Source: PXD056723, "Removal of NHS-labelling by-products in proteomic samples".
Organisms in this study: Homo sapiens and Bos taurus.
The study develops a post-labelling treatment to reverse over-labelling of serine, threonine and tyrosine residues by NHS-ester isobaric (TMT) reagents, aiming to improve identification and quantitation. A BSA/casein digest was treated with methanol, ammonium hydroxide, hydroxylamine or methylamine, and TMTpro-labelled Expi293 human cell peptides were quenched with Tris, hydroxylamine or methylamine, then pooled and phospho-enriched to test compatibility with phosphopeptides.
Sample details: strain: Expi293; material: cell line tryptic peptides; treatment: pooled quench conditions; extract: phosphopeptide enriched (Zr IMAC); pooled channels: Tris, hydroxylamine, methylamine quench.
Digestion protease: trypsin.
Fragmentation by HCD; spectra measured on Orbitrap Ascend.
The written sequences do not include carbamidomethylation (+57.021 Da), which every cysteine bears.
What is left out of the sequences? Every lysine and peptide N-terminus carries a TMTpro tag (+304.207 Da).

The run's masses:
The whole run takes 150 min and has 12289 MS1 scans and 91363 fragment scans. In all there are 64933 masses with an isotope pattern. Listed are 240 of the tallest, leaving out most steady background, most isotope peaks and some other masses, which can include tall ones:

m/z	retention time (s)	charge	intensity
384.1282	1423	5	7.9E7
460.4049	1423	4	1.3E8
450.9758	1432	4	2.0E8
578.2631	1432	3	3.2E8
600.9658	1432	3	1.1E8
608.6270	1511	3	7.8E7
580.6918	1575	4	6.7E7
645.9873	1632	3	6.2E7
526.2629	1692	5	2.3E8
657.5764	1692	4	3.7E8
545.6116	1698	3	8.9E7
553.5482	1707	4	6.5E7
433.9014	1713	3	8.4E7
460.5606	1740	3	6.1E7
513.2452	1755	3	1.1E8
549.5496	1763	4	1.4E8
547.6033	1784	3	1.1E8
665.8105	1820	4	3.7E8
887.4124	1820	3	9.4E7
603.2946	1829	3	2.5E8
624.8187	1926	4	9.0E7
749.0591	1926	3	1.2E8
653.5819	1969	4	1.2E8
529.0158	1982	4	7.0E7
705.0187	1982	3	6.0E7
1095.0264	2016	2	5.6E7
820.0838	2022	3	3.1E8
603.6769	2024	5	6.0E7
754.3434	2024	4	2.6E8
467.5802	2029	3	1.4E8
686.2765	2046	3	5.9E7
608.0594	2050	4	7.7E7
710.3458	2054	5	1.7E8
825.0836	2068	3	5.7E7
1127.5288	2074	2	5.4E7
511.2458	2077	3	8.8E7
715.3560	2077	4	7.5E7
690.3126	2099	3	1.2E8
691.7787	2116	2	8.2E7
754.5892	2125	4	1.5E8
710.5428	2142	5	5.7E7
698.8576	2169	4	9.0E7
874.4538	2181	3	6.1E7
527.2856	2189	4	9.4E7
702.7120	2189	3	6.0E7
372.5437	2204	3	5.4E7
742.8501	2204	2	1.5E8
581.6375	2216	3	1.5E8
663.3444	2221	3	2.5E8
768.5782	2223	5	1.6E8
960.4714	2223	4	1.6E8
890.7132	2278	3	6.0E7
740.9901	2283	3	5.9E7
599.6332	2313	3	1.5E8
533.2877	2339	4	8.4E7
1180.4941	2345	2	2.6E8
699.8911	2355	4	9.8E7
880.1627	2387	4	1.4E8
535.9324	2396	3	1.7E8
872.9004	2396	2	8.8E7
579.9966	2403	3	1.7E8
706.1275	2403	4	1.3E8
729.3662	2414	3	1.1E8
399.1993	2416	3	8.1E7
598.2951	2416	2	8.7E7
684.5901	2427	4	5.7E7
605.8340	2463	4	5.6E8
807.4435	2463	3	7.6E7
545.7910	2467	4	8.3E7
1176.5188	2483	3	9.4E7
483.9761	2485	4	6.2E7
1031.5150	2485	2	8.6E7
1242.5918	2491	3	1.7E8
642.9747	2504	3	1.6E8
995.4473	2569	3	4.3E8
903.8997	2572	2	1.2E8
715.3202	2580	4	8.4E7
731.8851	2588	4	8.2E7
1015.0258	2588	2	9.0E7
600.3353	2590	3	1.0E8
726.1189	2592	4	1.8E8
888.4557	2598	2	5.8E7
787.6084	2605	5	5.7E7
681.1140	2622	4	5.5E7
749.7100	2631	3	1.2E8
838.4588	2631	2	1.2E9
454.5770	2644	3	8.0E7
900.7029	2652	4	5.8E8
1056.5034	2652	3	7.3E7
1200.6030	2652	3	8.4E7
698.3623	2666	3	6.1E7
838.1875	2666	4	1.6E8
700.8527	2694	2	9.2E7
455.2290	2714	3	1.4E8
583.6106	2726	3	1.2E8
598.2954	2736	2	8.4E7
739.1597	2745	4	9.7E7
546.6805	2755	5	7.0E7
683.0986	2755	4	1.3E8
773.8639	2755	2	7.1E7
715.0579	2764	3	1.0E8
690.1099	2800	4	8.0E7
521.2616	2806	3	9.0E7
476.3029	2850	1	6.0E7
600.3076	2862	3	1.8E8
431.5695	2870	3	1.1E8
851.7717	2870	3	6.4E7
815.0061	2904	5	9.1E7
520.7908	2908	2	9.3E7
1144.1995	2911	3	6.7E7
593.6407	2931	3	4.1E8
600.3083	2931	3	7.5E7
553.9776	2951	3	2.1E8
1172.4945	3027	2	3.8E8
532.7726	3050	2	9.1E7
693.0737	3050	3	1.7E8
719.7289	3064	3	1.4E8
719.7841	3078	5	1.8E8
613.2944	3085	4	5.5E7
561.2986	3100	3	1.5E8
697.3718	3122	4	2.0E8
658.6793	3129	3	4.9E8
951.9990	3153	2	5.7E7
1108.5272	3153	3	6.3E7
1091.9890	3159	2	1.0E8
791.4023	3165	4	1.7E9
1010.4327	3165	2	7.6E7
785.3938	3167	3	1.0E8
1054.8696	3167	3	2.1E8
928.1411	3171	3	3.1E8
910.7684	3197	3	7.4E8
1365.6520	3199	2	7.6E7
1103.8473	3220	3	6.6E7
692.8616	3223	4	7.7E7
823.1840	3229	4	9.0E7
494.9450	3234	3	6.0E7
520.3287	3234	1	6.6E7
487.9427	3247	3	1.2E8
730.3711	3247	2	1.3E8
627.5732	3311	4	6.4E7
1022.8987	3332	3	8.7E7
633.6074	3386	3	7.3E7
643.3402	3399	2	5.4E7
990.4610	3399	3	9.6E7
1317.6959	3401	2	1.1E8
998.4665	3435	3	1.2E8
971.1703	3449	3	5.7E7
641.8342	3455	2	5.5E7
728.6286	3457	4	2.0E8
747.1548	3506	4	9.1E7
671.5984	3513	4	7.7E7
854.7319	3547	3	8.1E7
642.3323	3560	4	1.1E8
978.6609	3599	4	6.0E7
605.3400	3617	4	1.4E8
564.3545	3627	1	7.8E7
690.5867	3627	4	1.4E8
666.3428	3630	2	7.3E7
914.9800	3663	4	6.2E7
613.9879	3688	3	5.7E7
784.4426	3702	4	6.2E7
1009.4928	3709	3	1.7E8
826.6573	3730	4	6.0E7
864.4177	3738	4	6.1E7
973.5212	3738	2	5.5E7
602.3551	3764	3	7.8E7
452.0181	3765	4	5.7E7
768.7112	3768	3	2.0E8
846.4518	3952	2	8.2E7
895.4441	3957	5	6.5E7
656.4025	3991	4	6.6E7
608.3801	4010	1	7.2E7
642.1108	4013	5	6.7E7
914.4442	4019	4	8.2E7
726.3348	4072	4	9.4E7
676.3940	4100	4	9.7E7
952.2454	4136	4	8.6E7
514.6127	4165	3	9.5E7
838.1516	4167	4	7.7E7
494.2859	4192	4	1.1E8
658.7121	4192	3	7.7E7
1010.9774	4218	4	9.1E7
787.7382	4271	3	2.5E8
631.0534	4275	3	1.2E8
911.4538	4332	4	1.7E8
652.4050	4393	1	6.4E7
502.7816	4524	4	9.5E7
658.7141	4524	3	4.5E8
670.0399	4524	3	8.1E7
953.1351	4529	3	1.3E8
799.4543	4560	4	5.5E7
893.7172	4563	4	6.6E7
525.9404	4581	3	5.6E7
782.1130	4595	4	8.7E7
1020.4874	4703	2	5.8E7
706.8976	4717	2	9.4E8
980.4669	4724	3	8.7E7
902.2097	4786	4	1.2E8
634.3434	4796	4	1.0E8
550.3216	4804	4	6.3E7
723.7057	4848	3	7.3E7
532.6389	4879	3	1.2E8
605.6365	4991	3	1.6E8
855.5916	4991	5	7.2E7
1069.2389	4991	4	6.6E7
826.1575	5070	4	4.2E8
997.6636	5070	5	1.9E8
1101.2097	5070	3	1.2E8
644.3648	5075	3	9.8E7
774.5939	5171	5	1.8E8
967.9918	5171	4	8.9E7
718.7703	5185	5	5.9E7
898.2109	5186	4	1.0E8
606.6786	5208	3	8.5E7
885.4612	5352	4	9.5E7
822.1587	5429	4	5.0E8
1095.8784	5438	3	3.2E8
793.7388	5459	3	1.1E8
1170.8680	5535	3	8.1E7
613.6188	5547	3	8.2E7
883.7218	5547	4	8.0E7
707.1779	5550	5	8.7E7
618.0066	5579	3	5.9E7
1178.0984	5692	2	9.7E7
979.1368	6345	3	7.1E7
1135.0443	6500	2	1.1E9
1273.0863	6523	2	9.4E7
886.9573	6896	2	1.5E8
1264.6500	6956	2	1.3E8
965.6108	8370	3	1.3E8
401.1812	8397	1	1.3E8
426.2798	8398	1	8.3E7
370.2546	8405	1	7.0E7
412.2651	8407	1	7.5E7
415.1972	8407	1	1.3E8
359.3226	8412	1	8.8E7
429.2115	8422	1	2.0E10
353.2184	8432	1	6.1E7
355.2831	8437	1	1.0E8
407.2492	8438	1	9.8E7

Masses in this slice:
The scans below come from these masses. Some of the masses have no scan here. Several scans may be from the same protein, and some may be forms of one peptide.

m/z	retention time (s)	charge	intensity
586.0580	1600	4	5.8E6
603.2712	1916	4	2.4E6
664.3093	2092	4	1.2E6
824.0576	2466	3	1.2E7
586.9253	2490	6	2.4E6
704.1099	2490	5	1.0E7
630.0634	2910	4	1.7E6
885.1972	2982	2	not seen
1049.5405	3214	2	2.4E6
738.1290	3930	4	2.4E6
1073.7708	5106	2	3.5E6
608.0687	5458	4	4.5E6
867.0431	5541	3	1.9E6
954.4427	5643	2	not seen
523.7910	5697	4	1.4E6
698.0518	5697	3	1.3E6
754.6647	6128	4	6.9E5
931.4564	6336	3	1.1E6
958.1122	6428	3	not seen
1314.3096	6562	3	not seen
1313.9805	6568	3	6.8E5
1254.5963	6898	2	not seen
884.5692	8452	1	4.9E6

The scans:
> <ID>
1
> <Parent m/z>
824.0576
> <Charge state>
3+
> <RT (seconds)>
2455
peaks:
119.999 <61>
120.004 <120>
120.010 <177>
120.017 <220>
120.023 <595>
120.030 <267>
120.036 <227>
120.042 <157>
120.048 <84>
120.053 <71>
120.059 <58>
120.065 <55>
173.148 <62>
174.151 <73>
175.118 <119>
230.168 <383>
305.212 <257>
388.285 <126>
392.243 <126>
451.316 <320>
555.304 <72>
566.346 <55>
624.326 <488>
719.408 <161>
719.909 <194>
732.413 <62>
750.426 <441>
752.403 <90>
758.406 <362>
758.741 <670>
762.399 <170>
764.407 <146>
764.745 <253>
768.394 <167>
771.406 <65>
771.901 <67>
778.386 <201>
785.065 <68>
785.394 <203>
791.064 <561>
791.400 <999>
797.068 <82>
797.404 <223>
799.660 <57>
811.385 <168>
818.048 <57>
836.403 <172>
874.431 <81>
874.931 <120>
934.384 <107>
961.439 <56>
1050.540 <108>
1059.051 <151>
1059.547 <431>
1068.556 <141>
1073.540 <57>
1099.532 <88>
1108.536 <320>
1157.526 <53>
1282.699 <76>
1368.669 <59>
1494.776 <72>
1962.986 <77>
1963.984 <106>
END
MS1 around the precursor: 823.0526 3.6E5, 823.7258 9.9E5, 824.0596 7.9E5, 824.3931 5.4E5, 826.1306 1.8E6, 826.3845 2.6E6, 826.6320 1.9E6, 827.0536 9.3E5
Assignment: VFGS[Phospho]CS[Phospho]KTIEM[Oxidation]LTGR
Probability: 0.25
Alternatives: VFGS[Phospho]CSKT[Phospho]IEM[Oxidation]LTGR, 0.20; VFGS[Phospho]CSKTIEM[Oxidation]LT[Phospho]GR, 0.15
The doubt is over which residue is modified.
Protein: Potassium channel regulatory protein (KCNRG, Q8N5I3), if the peptide is right
Fragment matches under the best match: 791.40 is parent-98^3; 305.21 is tag ion; 719.91 is y10-98^2 M+1; 768.39 is y10^2; 719.41 is y10-98^2; 874.93 is b9^2; 175.12 is y1; 1099.53 is b14-98^2; 818.05 is parent-18^3

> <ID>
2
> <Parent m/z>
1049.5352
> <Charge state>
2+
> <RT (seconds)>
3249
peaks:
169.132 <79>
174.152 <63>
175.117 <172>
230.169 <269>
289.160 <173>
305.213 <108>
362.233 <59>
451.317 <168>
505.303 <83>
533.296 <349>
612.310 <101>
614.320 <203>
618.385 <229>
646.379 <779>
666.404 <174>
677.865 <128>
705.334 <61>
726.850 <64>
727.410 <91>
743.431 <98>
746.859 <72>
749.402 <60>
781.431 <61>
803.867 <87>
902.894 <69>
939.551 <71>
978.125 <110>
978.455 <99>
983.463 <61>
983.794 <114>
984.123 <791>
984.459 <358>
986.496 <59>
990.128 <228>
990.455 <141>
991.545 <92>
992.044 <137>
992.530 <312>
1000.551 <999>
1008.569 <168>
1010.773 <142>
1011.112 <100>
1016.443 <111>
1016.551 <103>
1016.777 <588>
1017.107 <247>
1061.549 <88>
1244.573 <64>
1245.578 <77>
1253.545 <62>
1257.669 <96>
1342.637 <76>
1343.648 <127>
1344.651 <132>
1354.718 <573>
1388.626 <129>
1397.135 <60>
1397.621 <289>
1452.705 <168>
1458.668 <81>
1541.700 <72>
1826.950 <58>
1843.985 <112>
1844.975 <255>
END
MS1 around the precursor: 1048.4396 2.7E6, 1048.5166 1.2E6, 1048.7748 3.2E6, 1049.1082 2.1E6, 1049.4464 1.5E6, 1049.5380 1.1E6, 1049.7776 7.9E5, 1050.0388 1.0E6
Assignment: GGNLPPVS[Phospho]PNDSGAK
Probability: 0.99
Protein: Protein TASOR (TASOR, Q9UK61)
Fragment matches: 1000.55 is parent-98^2; 646.38 is b4; 1354.72 is y11-98; 533.30 is b3; 992.53 is y7; 618.39 is a4; 666.40 is y4; 451.32 is y1; 1008.57 is b8-98; 1452.71 is y11; 677.87 is y11-98^2; 305.21 is tag ion; 743.43 is b5; 1257.67 is y10-98; 1061.55 is y8-98; 505.30 is a3; 939.55 is b7; 726.85 is y11^2; 781.43 is y5; 362.23 is b1

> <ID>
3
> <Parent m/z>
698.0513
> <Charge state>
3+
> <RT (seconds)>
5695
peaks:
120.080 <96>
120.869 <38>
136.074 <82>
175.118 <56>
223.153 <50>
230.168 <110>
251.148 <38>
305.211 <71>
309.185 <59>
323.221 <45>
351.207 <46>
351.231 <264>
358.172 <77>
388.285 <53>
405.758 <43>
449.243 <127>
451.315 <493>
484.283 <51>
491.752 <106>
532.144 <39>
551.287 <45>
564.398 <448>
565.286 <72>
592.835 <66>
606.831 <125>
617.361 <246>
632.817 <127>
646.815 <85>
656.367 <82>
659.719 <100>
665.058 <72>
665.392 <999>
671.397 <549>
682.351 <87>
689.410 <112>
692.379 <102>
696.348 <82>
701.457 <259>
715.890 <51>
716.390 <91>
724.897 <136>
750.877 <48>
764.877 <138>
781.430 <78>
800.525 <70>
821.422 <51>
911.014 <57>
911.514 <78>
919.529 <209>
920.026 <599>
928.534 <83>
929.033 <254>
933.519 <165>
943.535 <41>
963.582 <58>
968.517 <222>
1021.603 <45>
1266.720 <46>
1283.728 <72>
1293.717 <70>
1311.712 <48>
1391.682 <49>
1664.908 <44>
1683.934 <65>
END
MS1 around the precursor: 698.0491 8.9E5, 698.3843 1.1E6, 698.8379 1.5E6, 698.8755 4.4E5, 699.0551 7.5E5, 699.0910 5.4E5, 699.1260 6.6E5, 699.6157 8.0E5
Assignment: SRS[Phospho]PLGFYVHLK
Probability: 0.90
Alternatives: S[Phospho]RSPLGFYVHLK, 0.10
The doubt is over which residue is modified.
Protein: RNA-binding protein 12B (RBM12B, Q8IXT5)
Fragment matches under the best match: 665.39 is parent-98^3; 451.32 is y1; 564.40 is y2; 351.23 is y3^2; 701.46 is y3; 617.36 is b3-98; 764.88 is b10^2; 689.41 is y9^2; 491.75 is b6^2; 692.38 is parent-17^3; 120.08 is imm(F); 646.82 is b8^2; 696.35 is b9^2; 136.07 is imm(Y); 358.17 is b3^2; 565.29 is b7^2; 305.21 is tag ion; 1293.72 is b9-98; 800.53 is y4; 309.19 is b3-98^2; 963.58 is y5; 821.42 is b11^2; 715.89 is b10-98^2; 223.15 is int. HL-28; 1391.68 is b9; 251.15 is int. HL

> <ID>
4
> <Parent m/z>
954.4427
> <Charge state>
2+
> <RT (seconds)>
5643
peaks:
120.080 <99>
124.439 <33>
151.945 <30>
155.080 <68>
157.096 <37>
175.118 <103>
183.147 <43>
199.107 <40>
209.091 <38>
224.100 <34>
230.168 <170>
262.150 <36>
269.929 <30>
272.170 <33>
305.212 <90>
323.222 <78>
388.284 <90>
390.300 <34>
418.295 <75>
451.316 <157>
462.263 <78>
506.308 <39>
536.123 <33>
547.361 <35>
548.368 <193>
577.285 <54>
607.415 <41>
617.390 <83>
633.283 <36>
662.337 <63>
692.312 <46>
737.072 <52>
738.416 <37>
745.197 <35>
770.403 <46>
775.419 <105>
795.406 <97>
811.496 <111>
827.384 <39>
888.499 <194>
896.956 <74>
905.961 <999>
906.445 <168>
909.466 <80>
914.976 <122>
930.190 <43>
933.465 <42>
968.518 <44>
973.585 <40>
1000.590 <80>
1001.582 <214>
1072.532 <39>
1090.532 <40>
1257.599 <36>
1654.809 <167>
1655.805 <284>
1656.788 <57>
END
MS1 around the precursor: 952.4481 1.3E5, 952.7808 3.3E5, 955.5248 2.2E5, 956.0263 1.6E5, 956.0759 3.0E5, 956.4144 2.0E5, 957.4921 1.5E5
Assignment: LQLS[Phospho]FQDDDSISR
Probability: 0.90
Protein: Centrosomal protein of 192 kDa (CEP192, Q8TEP8)
Fragment matches: 175.12 is y1; 120.08 is imm(F); 305.21 is tag ion; 462.26 is y4; 418.30 is b1; 577.29 is y5; 692.31 is y6; 262.15 is y2; 390.30 is a1

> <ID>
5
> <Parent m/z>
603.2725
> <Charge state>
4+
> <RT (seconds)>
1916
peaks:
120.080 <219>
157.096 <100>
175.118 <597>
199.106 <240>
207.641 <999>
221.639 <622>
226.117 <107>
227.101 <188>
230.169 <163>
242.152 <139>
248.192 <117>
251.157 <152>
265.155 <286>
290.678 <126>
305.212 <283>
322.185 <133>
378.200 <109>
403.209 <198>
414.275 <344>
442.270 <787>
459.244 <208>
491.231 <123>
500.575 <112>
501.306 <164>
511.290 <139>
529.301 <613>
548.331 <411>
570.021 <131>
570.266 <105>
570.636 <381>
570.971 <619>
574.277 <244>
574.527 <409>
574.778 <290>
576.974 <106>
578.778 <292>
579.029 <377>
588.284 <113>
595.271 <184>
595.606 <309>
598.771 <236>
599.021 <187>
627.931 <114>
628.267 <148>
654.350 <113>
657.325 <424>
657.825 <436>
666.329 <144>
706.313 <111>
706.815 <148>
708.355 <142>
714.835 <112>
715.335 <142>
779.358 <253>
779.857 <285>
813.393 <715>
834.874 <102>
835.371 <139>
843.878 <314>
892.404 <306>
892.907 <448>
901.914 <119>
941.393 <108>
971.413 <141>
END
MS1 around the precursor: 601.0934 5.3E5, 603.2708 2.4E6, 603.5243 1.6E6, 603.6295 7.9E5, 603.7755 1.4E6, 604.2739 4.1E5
Assignment: HSPEEDFRQS[Phospho]PQEHFR
Probability: 0.99
Protein: RNA-binding protein 12B (RBM12B, Q8IXT5)
Fragment matches: 442.27 is b1; 813.39 is y6; 221.64 is b1^2; 529.30 is b2; 175.12 is y1; 892.91 is y14-98^2 M+1; 657.83 is y10-98^2 M+1; 657.33 is y10-98^2; 579.03 is parent-98^4 M+1; 414.28 is a1; 843.88 is y13-98^2; 892.40 is y14-98^2; 578.78 is parent-98^4; 265.16 is b2^2; 779.86 is y12-98^2 M+1; 305.21 is tag ion; 779.36 is y12-98^2; 199.11 is int. PE-28; 598.77 is parent-18^4; 120.08 is imm(F); 459.24 is y3; 227.10 is int. PE; 599.02 is parent-17^4; 501.31 is a2; 628.27 is y14^3 M+1; 706.82 is y10^2 M+1; 715.34 is y11-98^2 M+1; 511.29 is b2-18; 322.19 is y2; 491.23 is b6-18^2; 627.93 is y14^3; 588.28 is y4; 714.84 is y11-98^2; 706.31 is y10^2; 378.20 is b4^2; 941.39 is y14^2; 226.12 is int. PQ

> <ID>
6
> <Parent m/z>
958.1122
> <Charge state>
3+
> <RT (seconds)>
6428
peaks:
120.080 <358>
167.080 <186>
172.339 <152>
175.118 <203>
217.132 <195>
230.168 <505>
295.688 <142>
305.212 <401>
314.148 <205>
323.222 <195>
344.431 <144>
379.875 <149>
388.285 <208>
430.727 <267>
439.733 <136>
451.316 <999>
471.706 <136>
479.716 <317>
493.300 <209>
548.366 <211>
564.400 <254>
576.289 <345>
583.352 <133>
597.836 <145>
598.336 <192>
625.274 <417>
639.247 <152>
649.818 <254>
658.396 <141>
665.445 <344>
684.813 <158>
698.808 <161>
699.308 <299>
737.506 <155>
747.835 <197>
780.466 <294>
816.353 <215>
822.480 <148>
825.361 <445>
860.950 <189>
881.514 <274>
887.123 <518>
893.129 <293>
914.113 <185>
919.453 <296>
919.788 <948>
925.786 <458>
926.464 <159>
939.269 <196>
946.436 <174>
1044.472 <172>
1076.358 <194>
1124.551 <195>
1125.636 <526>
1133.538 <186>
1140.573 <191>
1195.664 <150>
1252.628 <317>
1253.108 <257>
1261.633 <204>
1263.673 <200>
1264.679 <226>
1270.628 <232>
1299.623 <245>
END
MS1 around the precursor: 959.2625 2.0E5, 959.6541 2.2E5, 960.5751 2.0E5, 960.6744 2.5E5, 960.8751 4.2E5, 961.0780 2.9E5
Assignment: QRSS[Phospho]DYQFPSS[Phospho]PFTDTLK
Probability: 0.45
Alternatives: QRS[Phospho]SDYQFPSS[Phospho]PFTDTLK, 0.40
The doubt is over which residue is modified.
Protein: Protein TASOR (TASOR, Q9UK61)
Fragment matches under the best match: 451.32 is y1; 1125.64 is y7; 825.36 is b11-98^2; 625.27 is b7^2; 305.21 is tag ion; 120.08 is imm(F); 576.29 is b7-98^2; 665.45 is y3; 479.72 is b5^2; 780.47 is y4; 881.51 is y5; 430.73 is b5-98^2; 564.40 is y2; 649.82 is b8-98^2; 598.34 is y8-98^2 M+1; 698.81 is b8^2; 597.84 is y8-98^2

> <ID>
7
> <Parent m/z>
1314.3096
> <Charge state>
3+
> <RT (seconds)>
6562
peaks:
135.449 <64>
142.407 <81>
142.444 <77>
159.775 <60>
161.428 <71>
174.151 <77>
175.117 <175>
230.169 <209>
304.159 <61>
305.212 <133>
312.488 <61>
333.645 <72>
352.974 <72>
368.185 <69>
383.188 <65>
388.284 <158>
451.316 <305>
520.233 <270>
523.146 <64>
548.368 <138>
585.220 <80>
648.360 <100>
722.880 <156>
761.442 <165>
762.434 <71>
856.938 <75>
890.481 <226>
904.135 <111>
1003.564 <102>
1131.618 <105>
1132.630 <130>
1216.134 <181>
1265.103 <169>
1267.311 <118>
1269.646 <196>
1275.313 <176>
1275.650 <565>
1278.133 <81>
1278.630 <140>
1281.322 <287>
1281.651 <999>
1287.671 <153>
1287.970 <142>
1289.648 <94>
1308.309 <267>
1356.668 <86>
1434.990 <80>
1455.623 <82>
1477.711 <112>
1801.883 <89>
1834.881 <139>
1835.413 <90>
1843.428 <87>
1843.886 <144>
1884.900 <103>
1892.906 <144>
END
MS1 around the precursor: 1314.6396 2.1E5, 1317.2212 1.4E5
Assignment: NTQIELQSS[Phospho]PDVQNSLLEDKTYLDSEER via the M+1 peak
Probability: 0.75
Alternatives: NTQIELQS[Phospho]SPDVQNSLLEDKTYLDSEER via the M+1 peak, 0.15
The doubt is over which residue is modified.
Protein: Protein TASOR (TASOR, Q9UK61)
Fragment matches under the best match: 1281.65 is parent-98^3 M+1; 1281.32 is parent-98^3; 520.23 is y4; 1308.31 is parent-17^3; 890.48 is b5; 175.12 is y1; 761.44 is b4; 722.88 is y9^2; 1287.67 is b9-98; 1278.63 is y19^2 M+1; 305.21 is tag ion; 1132.63 is b7 M+1; 1131.62 is b7; 1003.56 is b6; 648.36 is b3; 1801.88 is y12; 1278.13 is y19^2; 304.16 is y2

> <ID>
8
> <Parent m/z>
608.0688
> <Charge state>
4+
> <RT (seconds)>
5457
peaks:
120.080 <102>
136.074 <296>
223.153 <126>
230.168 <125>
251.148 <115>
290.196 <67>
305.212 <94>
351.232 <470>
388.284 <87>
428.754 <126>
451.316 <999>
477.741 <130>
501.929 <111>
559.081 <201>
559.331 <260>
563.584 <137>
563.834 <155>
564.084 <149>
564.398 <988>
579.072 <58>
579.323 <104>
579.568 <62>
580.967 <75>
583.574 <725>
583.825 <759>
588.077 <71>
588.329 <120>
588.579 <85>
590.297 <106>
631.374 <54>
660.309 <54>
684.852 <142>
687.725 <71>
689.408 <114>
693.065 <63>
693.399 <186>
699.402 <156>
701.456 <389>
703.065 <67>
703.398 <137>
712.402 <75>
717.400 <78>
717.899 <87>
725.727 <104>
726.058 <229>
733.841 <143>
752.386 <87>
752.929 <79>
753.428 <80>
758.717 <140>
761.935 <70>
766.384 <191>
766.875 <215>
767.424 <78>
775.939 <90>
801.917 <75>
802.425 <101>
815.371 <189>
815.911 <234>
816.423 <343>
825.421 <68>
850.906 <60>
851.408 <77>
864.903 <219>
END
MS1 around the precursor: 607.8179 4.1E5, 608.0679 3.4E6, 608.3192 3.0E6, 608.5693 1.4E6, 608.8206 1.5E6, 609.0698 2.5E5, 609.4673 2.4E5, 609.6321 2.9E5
Compared with scan 3, the neutral mass is about 337.11 Da heavier. Recurring here: scan 3's y1, y2, y3, y3^2 and y9^2. Shifted by that mass, divided by the ion's charge: scan 3's b6^2 to 660.31 (b8^2 here), b7^2 to 733.84 (b9^2 here), b8^2 to 815.37 (b10^2 here), b9^2 to 864.90 (b11^2 here).
Assignment: TRS[Phospho]RS[Phospho]PLGFYVHLK
Probability: 0.55
Alternatives: T[Phospho]RSRS[Phospho]PLGFYVHLK, 0.40
The doubt is over which residue is modified.
Protein: RNA-binding protein 12B (RBM12B, Q8IXT5)
Fragment matches under the best match: 451.32 is y1; 564.40 is y2; 583.83 is parent-98^4 M+1; 583.57 is parent-98^4; 351.23 is y3^2; 701.46 is y3; 136.07 is imm(Y); 815.91 is b11-98^2; 864.90 is b11^2; 766.38 is b10-98^2; 815.37 is b10^2; 733.84 is b9^2; 684.85 is b9-98^2; 477.74 is b5-98^2; 223.15 is int. HL-28; 251.15 is int. HL; 689.41 is y9^2; 120.08 is imm(F); 305.21 is tag ion; 631.37 is b3-98; 660.31 is b8^2

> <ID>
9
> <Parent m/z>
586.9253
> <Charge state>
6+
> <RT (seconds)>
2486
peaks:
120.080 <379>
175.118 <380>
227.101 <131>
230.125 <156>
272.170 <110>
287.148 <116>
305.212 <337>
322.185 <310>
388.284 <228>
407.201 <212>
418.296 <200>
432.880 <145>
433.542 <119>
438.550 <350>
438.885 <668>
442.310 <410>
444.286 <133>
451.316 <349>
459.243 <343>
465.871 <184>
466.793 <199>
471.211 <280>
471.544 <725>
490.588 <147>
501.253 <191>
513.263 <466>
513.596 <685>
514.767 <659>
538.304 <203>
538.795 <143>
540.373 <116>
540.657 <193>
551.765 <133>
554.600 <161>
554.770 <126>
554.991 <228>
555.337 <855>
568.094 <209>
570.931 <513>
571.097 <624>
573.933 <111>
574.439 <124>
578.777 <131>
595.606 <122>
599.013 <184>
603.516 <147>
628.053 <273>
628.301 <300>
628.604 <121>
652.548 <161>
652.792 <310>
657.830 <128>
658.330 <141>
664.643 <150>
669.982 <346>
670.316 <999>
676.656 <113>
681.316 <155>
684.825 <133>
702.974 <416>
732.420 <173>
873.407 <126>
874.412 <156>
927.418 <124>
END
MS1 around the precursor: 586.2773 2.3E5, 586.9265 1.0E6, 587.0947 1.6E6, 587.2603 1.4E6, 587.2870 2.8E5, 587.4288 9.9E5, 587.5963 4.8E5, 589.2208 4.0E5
Relative to scan 5, this peptide measures about 1106.45 Da heavier. Shared peaks include scan 5's y1, y2 and y3.
Assignment: RPPEEDFRHS[Phospho]PEEDFRQS[Phospho]PQEHFR
Probability: 0.90
Protein: RNA-binding protein 12B (RBM12B, Q8IXT5)
Fragment matches: 514.77 is b6^2; 175.12 is y1; 120.08 is imm(F); 459.24 is y3; 305.21 is tag ion; 322.19 is y2; 471.21 is y10^3; 407.20 is y6^2; 230.13 is y3^2

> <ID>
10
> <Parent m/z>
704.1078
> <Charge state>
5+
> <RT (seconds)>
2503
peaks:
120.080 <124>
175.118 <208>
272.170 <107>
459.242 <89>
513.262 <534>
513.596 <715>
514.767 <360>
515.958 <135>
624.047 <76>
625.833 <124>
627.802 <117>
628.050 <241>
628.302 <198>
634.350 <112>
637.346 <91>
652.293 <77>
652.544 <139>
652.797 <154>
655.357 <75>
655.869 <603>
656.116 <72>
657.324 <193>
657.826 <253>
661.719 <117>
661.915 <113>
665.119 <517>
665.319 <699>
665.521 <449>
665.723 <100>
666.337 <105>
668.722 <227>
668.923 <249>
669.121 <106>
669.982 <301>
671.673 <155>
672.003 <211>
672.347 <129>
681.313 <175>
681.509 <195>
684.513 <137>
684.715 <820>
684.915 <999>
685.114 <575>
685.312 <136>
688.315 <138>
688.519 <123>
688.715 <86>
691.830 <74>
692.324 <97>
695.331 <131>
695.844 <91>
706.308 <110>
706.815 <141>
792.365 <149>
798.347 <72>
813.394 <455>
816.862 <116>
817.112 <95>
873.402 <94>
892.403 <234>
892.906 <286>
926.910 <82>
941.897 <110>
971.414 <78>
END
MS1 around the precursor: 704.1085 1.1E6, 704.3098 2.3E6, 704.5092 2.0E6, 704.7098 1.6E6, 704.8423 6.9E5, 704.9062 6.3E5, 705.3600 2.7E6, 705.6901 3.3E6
The same neutral mass as scan 9, at another charge and at about the same time. The peaks in common include that scan's b6^2, y1 and y3.
Assignment: RPPEEDFRHS[Phospho]PEEDFRQS[Phospho]PQEHFR
Probability: 0.90
Protein: RNA-binding protein 12B (RBM12B, Q8IXT5)
Fragment matches: 813.39 is y6; 514.77 is b6^2; 892.91 is y14-98^2 M+1; 657.83 is y10-98^2 M+1; 892.40 is y14-98^2; 175.12 is y1; 657.32 is y10-98^2; 706.82 is y10^2 M+1; 684.51 is parent-98^5; 120.08 is imm(F); 706.31 is y10^2; 459.24 is y3

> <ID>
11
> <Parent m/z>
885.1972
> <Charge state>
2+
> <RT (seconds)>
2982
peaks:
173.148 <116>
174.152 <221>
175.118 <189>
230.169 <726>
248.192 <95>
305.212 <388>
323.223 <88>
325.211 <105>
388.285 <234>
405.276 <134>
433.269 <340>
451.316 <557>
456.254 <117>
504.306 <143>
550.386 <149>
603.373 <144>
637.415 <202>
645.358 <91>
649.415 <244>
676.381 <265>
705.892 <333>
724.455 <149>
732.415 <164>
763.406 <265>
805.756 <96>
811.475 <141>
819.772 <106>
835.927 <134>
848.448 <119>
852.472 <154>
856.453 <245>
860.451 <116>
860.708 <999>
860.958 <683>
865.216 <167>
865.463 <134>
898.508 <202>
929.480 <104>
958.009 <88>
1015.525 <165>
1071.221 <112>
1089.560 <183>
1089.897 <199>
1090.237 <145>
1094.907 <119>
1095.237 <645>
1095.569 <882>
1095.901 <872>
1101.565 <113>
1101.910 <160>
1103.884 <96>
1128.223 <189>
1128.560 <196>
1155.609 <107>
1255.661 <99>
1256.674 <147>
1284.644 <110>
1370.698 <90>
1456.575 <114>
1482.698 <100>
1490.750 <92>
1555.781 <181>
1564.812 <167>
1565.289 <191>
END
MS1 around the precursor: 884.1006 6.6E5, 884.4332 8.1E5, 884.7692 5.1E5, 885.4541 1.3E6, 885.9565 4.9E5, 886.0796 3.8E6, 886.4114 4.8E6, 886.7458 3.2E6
Assignment: unassigned

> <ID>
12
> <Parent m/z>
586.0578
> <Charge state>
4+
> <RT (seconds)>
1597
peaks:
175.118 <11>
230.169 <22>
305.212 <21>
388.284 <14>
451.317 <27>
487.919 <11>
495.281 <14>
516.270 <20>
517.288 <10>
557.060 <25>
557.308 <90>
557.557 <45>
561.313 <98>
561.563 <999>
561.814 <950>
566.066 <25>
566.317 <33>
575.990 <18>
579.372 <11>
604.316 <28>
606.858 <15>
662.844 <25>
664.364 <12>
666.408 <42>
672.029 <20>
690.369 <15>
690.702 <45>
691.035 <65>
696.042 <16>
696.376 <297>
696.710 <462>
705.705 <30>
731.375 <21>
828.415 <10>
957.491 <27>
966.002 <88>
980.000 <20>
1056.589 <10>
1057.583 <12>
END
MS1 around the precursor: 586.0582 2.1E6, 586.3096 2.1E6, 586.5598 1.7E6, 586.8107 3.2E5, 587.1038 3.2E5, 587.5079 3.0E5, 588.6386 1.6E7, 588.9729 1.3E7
Assignment: S[Phospho]GSLERDRPGHVSQK
Probability: 0.65
Alternatives: SGS[Phospho]LERDRPGHVSQK, 0.35
The doubt is over which residue is modified.
Protein: RNA-binding protein 12B (RBM12B, Q8IXT5)
Fragment matches under the best match: 561.56 is parent-98^4; 561.81 is parent-98^4 M+1; 666.41 is y3; 451.32 is y1; 305.21 is tag ion; 516.27 is b7-98^2; 575.99 is y12^3; 606.86 is y8^2; 495.28 is y10^3; 664.36 is y9^2; 579.37 is y2; 1056.59 is y7

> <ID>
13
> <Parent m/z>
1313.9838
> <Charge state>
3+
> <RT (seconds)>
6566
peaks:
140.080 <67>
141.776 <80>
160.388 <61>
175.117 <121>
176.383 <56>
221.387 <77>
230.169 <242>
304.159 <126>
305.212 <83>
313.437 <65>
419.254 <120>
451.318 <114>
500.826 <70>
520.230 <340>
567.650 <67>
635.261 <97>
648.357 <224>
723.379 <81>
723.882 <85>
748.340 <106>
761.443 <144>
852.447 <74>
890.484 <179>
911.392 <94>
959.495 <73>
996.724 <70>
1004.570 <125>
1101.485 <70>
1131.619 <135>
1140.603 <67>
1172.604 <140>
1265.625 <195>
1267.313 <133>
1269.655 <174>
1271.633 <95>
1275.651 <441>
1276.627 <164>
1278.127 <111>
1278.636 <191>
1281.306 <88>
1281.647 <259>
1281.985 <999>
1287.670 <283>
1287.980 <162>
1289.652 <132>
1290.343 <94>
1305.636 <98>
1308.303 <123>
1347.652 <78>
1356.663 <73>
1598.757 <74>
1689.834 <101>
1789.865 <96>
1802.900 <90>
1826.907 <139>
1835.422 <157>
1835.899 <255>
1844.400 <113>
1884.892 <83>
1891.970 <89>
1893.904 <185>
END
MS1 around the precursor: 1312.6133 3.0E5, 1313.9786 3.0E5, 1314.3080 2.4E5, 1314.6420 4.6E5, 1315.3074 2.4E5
Assignment: NTQIELQSS[Phospho]PDVQNSLLEDKTYLDSEER
Probability: 0.75
Alternatives: NTQIELQS[Phospho]SPDVQNSLLEDKTYLDSEER, 0.10
The doubt is over which residue is modified.
Protein: Protein TASOR (TASOR, Q9UK61)
Fragment matches under the best match: 1281.99 is parent-98^3 M+2; 520.23 is y4; 1287.67 is b9-98; 1281.65 is parent-98^3 M+1; 648.36 is b3; 1278.64 is y19^2 M+1; 890.48 is b5; 761.44 is b4; 1131.62 is b7; 304.16 is y2; 1308.30 is parent-17^3; 175.12 is y1; 419.25 is b1; 1278.13 is y19^2; 748.34 is y6; 635.26 is y5; 911.39 is y7; 1281.31 is parent-98^3; 305.21 is tag ion

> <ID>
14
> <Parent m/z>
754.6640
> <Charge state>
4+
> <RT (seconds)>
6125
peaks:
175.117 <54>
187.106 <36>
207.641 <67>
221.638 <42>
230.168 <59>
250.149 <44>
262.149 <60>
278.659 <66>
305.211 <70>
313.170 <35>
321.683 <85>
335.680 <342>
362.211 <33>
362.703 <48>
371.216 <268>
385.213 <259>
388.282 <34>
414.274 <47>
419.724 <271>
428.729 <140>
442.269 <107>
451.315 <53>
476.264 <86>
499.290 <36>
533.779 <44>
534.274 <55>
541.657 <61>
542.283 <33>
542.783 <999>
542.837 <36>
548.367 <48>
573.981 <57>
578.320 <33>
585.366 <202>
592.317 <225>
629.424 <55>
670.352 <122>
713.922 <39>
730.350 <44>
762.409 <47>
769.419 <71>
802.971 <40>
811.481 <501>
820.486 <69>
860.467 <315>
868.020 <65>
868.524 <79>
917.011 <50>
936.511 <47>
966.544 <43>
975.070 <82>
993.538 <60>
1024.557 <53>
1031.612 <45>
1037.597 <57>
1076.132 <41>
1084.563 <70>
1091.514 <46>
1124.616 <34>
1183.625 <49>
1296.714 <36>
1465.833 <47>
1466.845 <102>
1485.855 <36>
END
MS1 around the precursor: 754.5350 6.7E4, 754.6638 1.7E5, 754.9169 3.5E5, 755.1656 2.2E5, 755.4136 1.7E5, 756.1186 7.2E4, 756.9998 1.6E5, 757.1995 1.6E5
Assignment: HGGNVSLDVLPVKGPQGS[Phospho]PLLSR
Probability: 0.99
Protein: Centrosomal protein of 192 kDa (CEP192, Q8TEP8)
Fragment matches: 542.78 is b8^2; 811.48 is y13-98^2; 335.68 is b4^2; 860.47 is y13^2; 419.72 is b6-18^2; 385.21 is b5^2; 592.32 is b9^2; 585.37 is y5; 428.73 is b6^2; 670.35 is b4; 442.27 is b1; 476.26 is b7-18^2; 975.07 is y16-98^2; 868.52 is y14-98^2 M+1; 769.42 is b5; 305.21 is tag ion; 1084.56 is b8; 278.66 is b3^2; 868.02 is y14-98^2; 993.54 is y10-98; 262.15 is y2; 573.98 is y13^3; 629.42 is int. PVK; 534.27 is b8-17^2; 175.12 is y1; 917.01 is y14^2; 1183.63 is b9; 414.27 is a1; 762.41 is y11^2; 936.51 is y9-98; 1091.51 is y10; 1031.61 is y17-98^2; 250.15 is b2^2; 533.78 is b8-18^2; 966.54 is y15^2; 221.64 is b1^2; 1296.71 is b10; 499.29 is b2; 187.11 is int. VS

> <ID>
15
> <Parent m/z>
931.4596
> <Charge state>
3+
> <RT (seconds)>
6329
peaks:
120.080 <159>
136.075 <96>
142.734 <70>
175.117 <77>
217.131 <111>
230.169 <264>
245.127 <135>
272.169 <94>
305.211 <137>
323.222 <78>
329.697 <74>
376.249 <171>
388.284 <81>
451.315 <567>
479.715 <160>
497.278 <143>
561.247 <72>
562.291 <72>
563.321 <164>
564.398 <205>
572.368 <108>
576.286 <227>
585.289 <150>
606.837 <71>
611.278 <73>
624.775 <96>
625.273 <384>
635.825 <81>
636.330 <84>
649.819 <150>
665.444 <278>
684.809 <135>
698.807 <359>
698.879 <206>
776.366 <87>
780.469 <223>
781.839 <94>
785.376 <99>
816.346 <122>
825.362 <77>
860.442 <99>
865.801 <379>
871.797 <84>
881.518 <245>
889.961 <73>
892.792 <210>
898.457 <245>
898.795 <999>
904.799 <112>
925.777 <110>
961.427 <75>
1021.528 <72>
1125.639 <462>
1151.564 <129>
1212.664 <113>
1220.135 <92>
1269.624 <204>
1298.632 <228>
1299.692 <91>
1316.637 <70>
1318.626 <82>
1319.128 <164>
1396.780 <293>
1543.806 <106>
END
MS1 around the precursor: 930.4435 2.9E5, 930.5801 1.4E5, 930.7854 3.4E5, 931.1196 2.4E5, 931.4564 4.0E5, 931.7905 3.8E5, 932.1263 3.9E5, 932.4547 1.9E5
Assignment: QRS[Phospho]SDYQFPSSPFTDTLK
Probability: 0.80
Alternatives: QRSS[Phospho]DYQFPSSPFTDTLK, 0.15
The doubt is over which residue is modified.
Protein: Protein TASOR (TASOR, Q9UK61)
Fragment matches under the best match: 898.80 is parent-98^3; 451.32 is y1; 1125.64 is y7; 625.27 is b7^2; 698.81 is b8^2; 665.44 is y3; 881.52 is y5; 1298.63 is b8-98; 576.29 is b7-98^2; 780.47 is y4; 698.88 is y10^2; 564.40 is y2; 563.32 is y7^2; 479.72 is b5^2; 120.08 is imm(F); 649.82 is b8-98^2; 305.21 is tag ion; 245.13 is int. FP; 1151.56 is b7-98; 1212.66 is y8; 217.13 is int. FP-28; 925.78 is parent-17^3; 1543.81 is y11; 785.38 is b11-98^2; 860.44 is b5-98; 136.08 is imm(Y); 781.84 is b10-18^2; 1299.69 is y9; 825.36 is b11-18^2; 329.70 is b3-98^2; 561.25 is b6^2; 606.84 is y8^2

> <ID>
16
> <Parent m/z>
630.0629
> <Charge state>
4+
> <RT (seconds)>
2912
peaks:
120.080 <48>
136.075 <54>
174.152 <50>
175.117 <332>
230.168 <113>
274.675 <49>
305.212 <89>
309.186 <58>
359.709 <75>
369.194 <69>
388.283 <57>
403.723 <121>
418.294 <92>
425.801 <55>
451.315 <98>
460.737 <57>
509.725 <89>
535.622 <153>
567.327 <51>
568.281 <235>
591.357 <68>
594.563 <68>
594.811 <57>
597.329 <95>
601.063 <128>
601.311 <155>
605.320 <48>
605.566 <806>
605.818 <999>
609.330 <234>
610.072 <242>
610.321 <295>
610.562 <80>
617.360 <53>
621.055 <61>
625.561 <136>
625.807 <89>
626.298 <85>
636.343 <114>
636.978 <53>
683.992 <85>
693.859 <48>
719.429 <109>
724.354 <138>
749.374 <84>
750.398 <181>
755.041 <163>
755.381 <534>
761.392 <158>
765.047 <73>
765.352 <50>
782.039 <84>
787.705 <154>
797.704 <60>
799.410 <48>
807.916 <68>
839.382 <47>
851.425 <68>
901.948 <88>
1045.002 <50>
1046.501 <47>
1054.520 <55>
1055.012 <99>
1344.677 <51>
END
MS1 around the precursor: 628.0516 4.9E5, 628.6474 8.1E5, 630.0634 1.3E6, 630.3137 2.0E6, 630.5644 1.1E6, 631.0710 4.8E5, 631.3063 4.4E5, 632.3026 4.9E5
Assignment: SRS[Phospho]TSDLDKDDASYLR
Probability: 0.80
Alternatives: S[Phospho]RSTSDLDKDDASYLR, 0.15
The doubt is over which residue is modified.
Protein: Centrosomal protein of 192 kDa (CEP192, Q8TEP8)
Fragment matches under the best match: 605.82 is parent-98^4 M+1; 605.57 is parent-98^4; 175.12 is y1; 609.33 is y5; 750.40 is y10^2; 724.35 is y6; 625.56 is parent-18^4; 636.34 is y8^2; 305.21 is tag ion; 509.73 is b6^2; 625.81 is parent-17^4; 901.95 is y13^2; 359.71 is b4-98^2; 851.43 is y12^2; 807.92 is y11^2; 309.19 is b3-98^2; 460.74 is b6-98^2; 136.08 is imm(Y); 617.36 is b3-98; 636.98 is b11^3; 274.68 is b2^2; 693.86 is y9^2; 839.38 is y7

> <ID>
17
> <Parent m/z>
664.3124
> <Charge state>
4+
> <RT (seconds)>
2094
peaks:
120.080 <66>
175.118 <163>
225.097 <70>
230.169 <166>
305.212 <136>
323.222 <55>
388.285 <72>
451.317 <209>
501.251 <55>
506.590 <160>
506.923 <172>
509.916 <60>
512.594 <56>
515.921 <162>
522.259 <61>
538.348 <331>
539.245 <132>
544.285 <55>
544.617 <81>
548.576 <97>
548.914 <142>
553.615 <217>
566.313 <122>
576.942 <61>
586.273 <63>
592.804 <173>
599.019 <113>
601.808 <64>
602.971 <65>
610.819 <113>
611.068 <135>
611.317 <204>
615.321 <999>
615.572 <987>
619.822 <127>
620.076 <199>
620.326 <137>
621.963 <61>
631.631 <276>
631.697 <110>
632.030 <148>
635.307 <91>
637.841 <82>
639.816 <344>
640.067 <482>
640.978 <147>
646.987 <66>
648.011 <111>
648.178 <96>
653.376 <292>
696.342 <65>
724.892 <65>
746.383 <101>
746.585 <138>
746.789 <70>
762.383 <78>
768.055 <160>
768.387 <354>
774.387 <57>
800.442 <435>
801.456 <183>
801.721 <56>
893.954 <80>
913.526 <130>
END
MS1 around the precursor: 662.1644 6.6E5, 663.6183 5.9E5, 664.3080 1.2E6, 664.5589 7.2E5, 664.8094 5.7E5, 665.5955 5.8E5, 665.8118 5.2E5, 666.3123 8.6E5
Assignment: S[Phospho]QSRERGDHS[Phospho]HLFDSK
Probability: 0.55
Alternatives: SQS[Phospho]RERGDHS[Phospho]HLFDSK, 0.20; S[Phospho]QS[Phospho]RERGDHSHLFDSK, 0.10
The doubt is over which residue is modified.
Protein: RNA-binding protein 12B (RBM12B, Q8IXT5)
Fragment matches under the best match: 640.07 is parent-98^4 M+1; 800.44 is y4; 639.82 is parent-98^4; 538.35 is y2; 653.38 is y3; 451.32 is y1; 305.21 is tag ion; 913.53 is y5; 120.08 is imm(F); 601.81 is b8-98^2

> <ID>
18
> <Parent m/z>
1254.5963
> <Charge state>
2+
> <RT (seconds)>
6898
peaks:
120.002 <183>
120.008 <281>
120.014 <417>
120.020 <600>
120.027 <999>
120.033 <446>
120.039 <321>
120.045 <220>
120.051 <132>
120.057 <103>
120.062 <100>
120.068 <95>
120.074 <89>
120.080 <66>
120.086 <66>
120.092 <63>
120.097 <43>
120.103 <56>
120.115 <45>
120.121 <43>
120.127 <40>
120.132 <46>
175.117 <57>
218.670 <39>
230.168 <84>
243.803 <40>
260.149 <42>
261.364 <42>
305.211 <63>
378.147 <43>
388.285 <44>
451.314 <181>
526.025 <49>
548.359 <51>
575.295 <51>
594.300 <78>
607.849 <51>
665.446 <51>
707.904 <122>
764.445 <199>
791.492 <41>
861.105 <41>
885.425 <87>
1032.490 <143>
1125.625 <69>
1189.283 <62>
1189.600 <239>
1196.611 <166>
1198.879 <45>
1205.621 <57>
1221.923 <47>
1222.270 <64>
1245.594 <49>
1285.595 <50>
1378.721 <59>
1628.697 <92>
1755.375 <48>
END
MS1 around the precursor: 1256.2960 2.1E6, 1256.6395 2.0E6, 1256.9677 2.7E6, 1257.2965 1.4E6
Assignment: SSDYQFPSS[Phospho]PFTDTLK
Probability: 0.70
Alternatives: SSDYQFPS[Phospho]SPFTDTLK, 0.15
The doubt is over which residue is modified.
Protein: Protein TASOR (TASOR, Q9UK61)
Fragment matches under the best match: 451.31 is y1; 1032.49 is b6; 885.43 is b5; 594.30 is b3; 1125.63 is y7; 120.08 is imm(F); 305.21 is tag ion; 1378.72 is y10-98; 1205.62 is parent-98^2; 665.45 is y3; 1285.60 is b9-98; 1245.59 is parent-18^2

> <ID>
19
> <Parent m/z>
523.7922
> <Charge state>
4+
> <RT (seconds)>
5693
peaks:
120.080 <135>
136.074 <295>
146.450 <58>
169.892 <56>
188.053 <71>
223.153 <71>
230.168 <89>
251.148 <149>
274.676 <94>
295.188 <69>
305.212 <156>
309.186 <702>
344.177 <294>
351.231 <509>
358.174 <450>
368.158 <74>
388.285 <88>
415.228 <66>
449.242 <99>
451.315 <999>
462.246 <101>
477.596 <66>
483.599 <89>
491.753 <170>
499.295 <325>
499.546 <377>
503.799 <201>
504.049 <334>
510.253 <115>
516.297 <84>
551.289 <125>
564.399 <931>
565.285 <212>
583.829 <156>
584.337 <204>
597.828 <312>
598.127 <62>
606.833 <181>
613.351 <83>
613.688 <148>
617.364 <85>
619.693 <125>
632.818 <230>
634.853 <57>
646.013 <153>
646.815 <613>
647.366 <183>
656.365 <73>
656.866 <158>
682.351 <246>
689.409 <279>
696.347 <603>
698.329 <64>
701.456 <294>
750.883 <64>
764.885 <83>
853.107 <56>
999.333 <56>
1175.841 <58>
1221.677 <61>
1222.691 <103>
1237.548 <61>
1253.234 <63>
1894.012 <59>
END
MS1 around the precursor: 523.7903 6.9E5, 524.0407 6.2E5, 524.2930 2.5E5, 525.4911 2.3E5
The same neutral mass as scan 3, at another charge and at about the same time. The peaks in common include scan 3's b8^2, b9^2, b10^2, y1, y2, y3, y3^2 and y9^2.
Assignment: SRS[Phospho]PLGFYVHLK
Probability: 0.98
Protein: RNA-binding protein 12B (RBM12B, Q8IXT5)
Fragment matches: 451.32 is y1; 564.40 is y2; 309.19 is b3-98^2; 646.82 is b8^2; 696.35 is b9^2; 351.23 is y3^2; 358.17 is b3^2; 499.55 is parent-98^4 M+1; 499.30 is parent-98^4; 597.83 is b8-98^2; 136.07 is imm(Y); 701.46 is y3; 689.41 is y9^2; 565.29 is b7^2; 584.34 is y7^2; 647.37 is b9-98^2; 491.75 is b6^2; 305.21 is tag ion; 251.15 is int. HL; 120.08 is imm(F); 510.25 is b10^3; 274.68 is b2^2; 617.36 is b3-98; 516.30 is b7-98^2; 764.89 is b10^2; 368.16 is int. GFY; 223.15 is int. HL-28; 415.23 is int. PLGF

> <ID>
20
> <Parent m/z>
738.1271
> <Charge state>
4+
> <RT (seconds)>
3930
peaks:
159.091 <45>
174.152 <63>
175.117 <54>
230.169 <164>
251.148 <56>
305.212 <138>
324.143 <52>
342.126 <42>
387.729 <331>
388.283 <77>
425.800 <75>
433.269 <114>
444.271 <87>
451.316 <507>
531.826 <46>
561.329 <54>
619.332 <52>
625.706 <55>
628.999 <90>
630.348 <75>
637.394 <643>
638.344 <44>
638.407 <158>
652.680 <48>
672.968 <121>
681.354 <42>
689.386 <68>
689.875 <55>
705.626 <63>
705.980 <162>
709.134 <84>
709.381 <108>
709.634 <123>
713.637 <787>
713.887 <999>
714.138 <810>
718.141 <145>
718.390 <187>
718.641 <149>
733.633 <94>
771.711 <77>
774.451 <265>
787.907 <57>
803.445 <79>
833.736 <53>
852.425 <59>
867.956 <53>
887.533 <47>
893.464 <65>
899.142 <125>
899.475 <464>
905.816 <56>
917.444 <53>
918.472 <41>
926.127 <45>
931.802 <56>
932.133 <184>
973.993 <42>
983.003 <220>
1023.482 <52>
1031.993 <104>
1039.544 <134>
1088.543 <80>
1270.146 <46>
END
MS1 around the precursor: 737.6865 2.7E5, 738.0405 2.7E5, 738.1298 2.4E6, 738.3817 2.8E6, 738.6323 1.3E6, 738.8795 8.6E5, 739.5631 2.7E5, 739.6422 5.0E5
Assignment: QQS[Phospho]KSNNVEETEIHWK
Probability: 0.95
Protein: Protein TASOR (TASOR, Q9UK61)
Fragment matches: 713.89 is parent-98^4 M+1; 714.14 is parent-98^4 M+2; 713.64 is parent-98^4; 637.39 is y2; 451.32 is y1; 387.73 is y3^2; 774.45 is y3; 983.00 is b12-98^2; 305.21 is tag ion; 1039.54 is b13-98^2; 433.27 is b1; 1031.99 is b12^2; 733.63 is parent-18^4; 444.27 is y4^2; 1088.54 is b13^2; 803.45 is b9-98^2; 771.71 is b14^3; 630.35 is b3-98; 689.39 is b7-98^2; 852.43 is b9^2; 787.91 is b8^2; 251.15 is int. IH; 561.33 is b2; 833.74 is b15^3; 867.96 is b10-98^2; 1023.48 is b12-17^2; 324.14 is int. HW; 887.53 is y4; 531.83 is b4-98^2; 159.09 is imm(W); 681.35 is b6^2

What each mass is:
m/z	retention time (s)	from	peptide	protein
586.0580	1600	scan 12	S[Phospho]GSLERDRPGHVSQK (site uncertain)	RBM12B
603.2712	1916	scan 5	HSPEEDFRQS[Phospho]PQEHFR	RBM12B
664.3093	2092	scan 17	S[Phospho]QSRERGDHS[Phospho]HLFDSK (site uncertain)	RBM12B
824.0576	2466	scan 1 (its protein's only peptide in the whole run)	VFGS[Phospho]CS[Phospho]KTIEM[Oxidation]LTGR (only a guess)	KCNRG, if the peptide is right (rests on one peptide)
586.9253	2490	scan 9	RPPEEDFRHS[Phospho]PEEDFRQS[Phospho]PQEHFR	RBM12B
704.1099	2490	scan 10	RPPEEDFRHS[Phospho]PEEDFRQS[Phospho]PQEHFR	RBM12B
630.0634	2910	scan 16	SRS[Phospho]TSDLDKDDASYLR (site uncertain)	CEP192
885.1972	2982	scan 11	not assigned	-
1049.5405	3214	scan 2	GGNLPPVS[Phospho]PNDSGAK	TASOR
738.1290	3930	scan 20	QQS[Phospho]KSNNVEETEIHWK	TASOR
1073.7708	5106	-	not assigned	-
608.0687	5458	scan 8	TRS[Phospho]RS[Phospho]PLGFYVHLK (site uncertain)	RBM12B
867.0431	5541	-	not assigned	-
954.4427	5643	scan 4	LQLS[Phospho]FQDDDSISR	CEP192
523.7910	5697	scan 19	SRS[Phospho]PLGFYVHLK	RBM12B
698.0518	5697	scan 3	SRS[Phospho]PLGFYVHLK (site uncertain)	RBM12B
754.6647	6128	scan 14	HGGNVSLDVLPVKGPQGS[Phospho]PLLSR	CEP192
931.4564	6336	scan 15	QRS[Phospho]SDYQFPSSPFTDTLK (site uncertain)	TASOR
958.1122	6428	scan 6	QRSS[Phospho]DYQFPSS[Phospho]PFTDTLK (site uncertain)	TASOR
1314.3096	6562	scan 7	NTQIELQSS[Phospho]PDVQNSLLEDKTYLDSEER via the M+1 peak (site uncertain)	TASOR
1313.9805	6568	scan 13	NTQIELQSS[Phospho]PDVQNSLLEDKTYLDSEER (site uncertain)	TASOR
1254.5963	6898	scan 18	SSDYQFPSS[Phospho]PFTDTLK (site uncertain)	TASOR
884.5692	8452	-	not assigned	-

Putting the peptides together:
- Scans 2, 6, 7, 13, 15, 18 and 20: 5 peptides of Protein TASOR (TASOR, Q9UK61). These scans cover residues 901-916, 969-986, 1096-1110 and 1544-1571 of its 1670 residues.
- Scans 3, 5, 8, 9, 10, 12, 17 and 19: 6 peptides of RNA-binding protein 12B (RBM12B, Q8IXT5). These scans cover residues 276-289, 375-389, 499-514 and 701-724 of its 1001 residues.
- Scans 4, 14 and 16: 3 peptides of Centrosomal protein of 192 kDa (CEP192, Q8TEP8). These scans cover residues 89-101, 563-578 and 2093-2115 of its 2537 residues.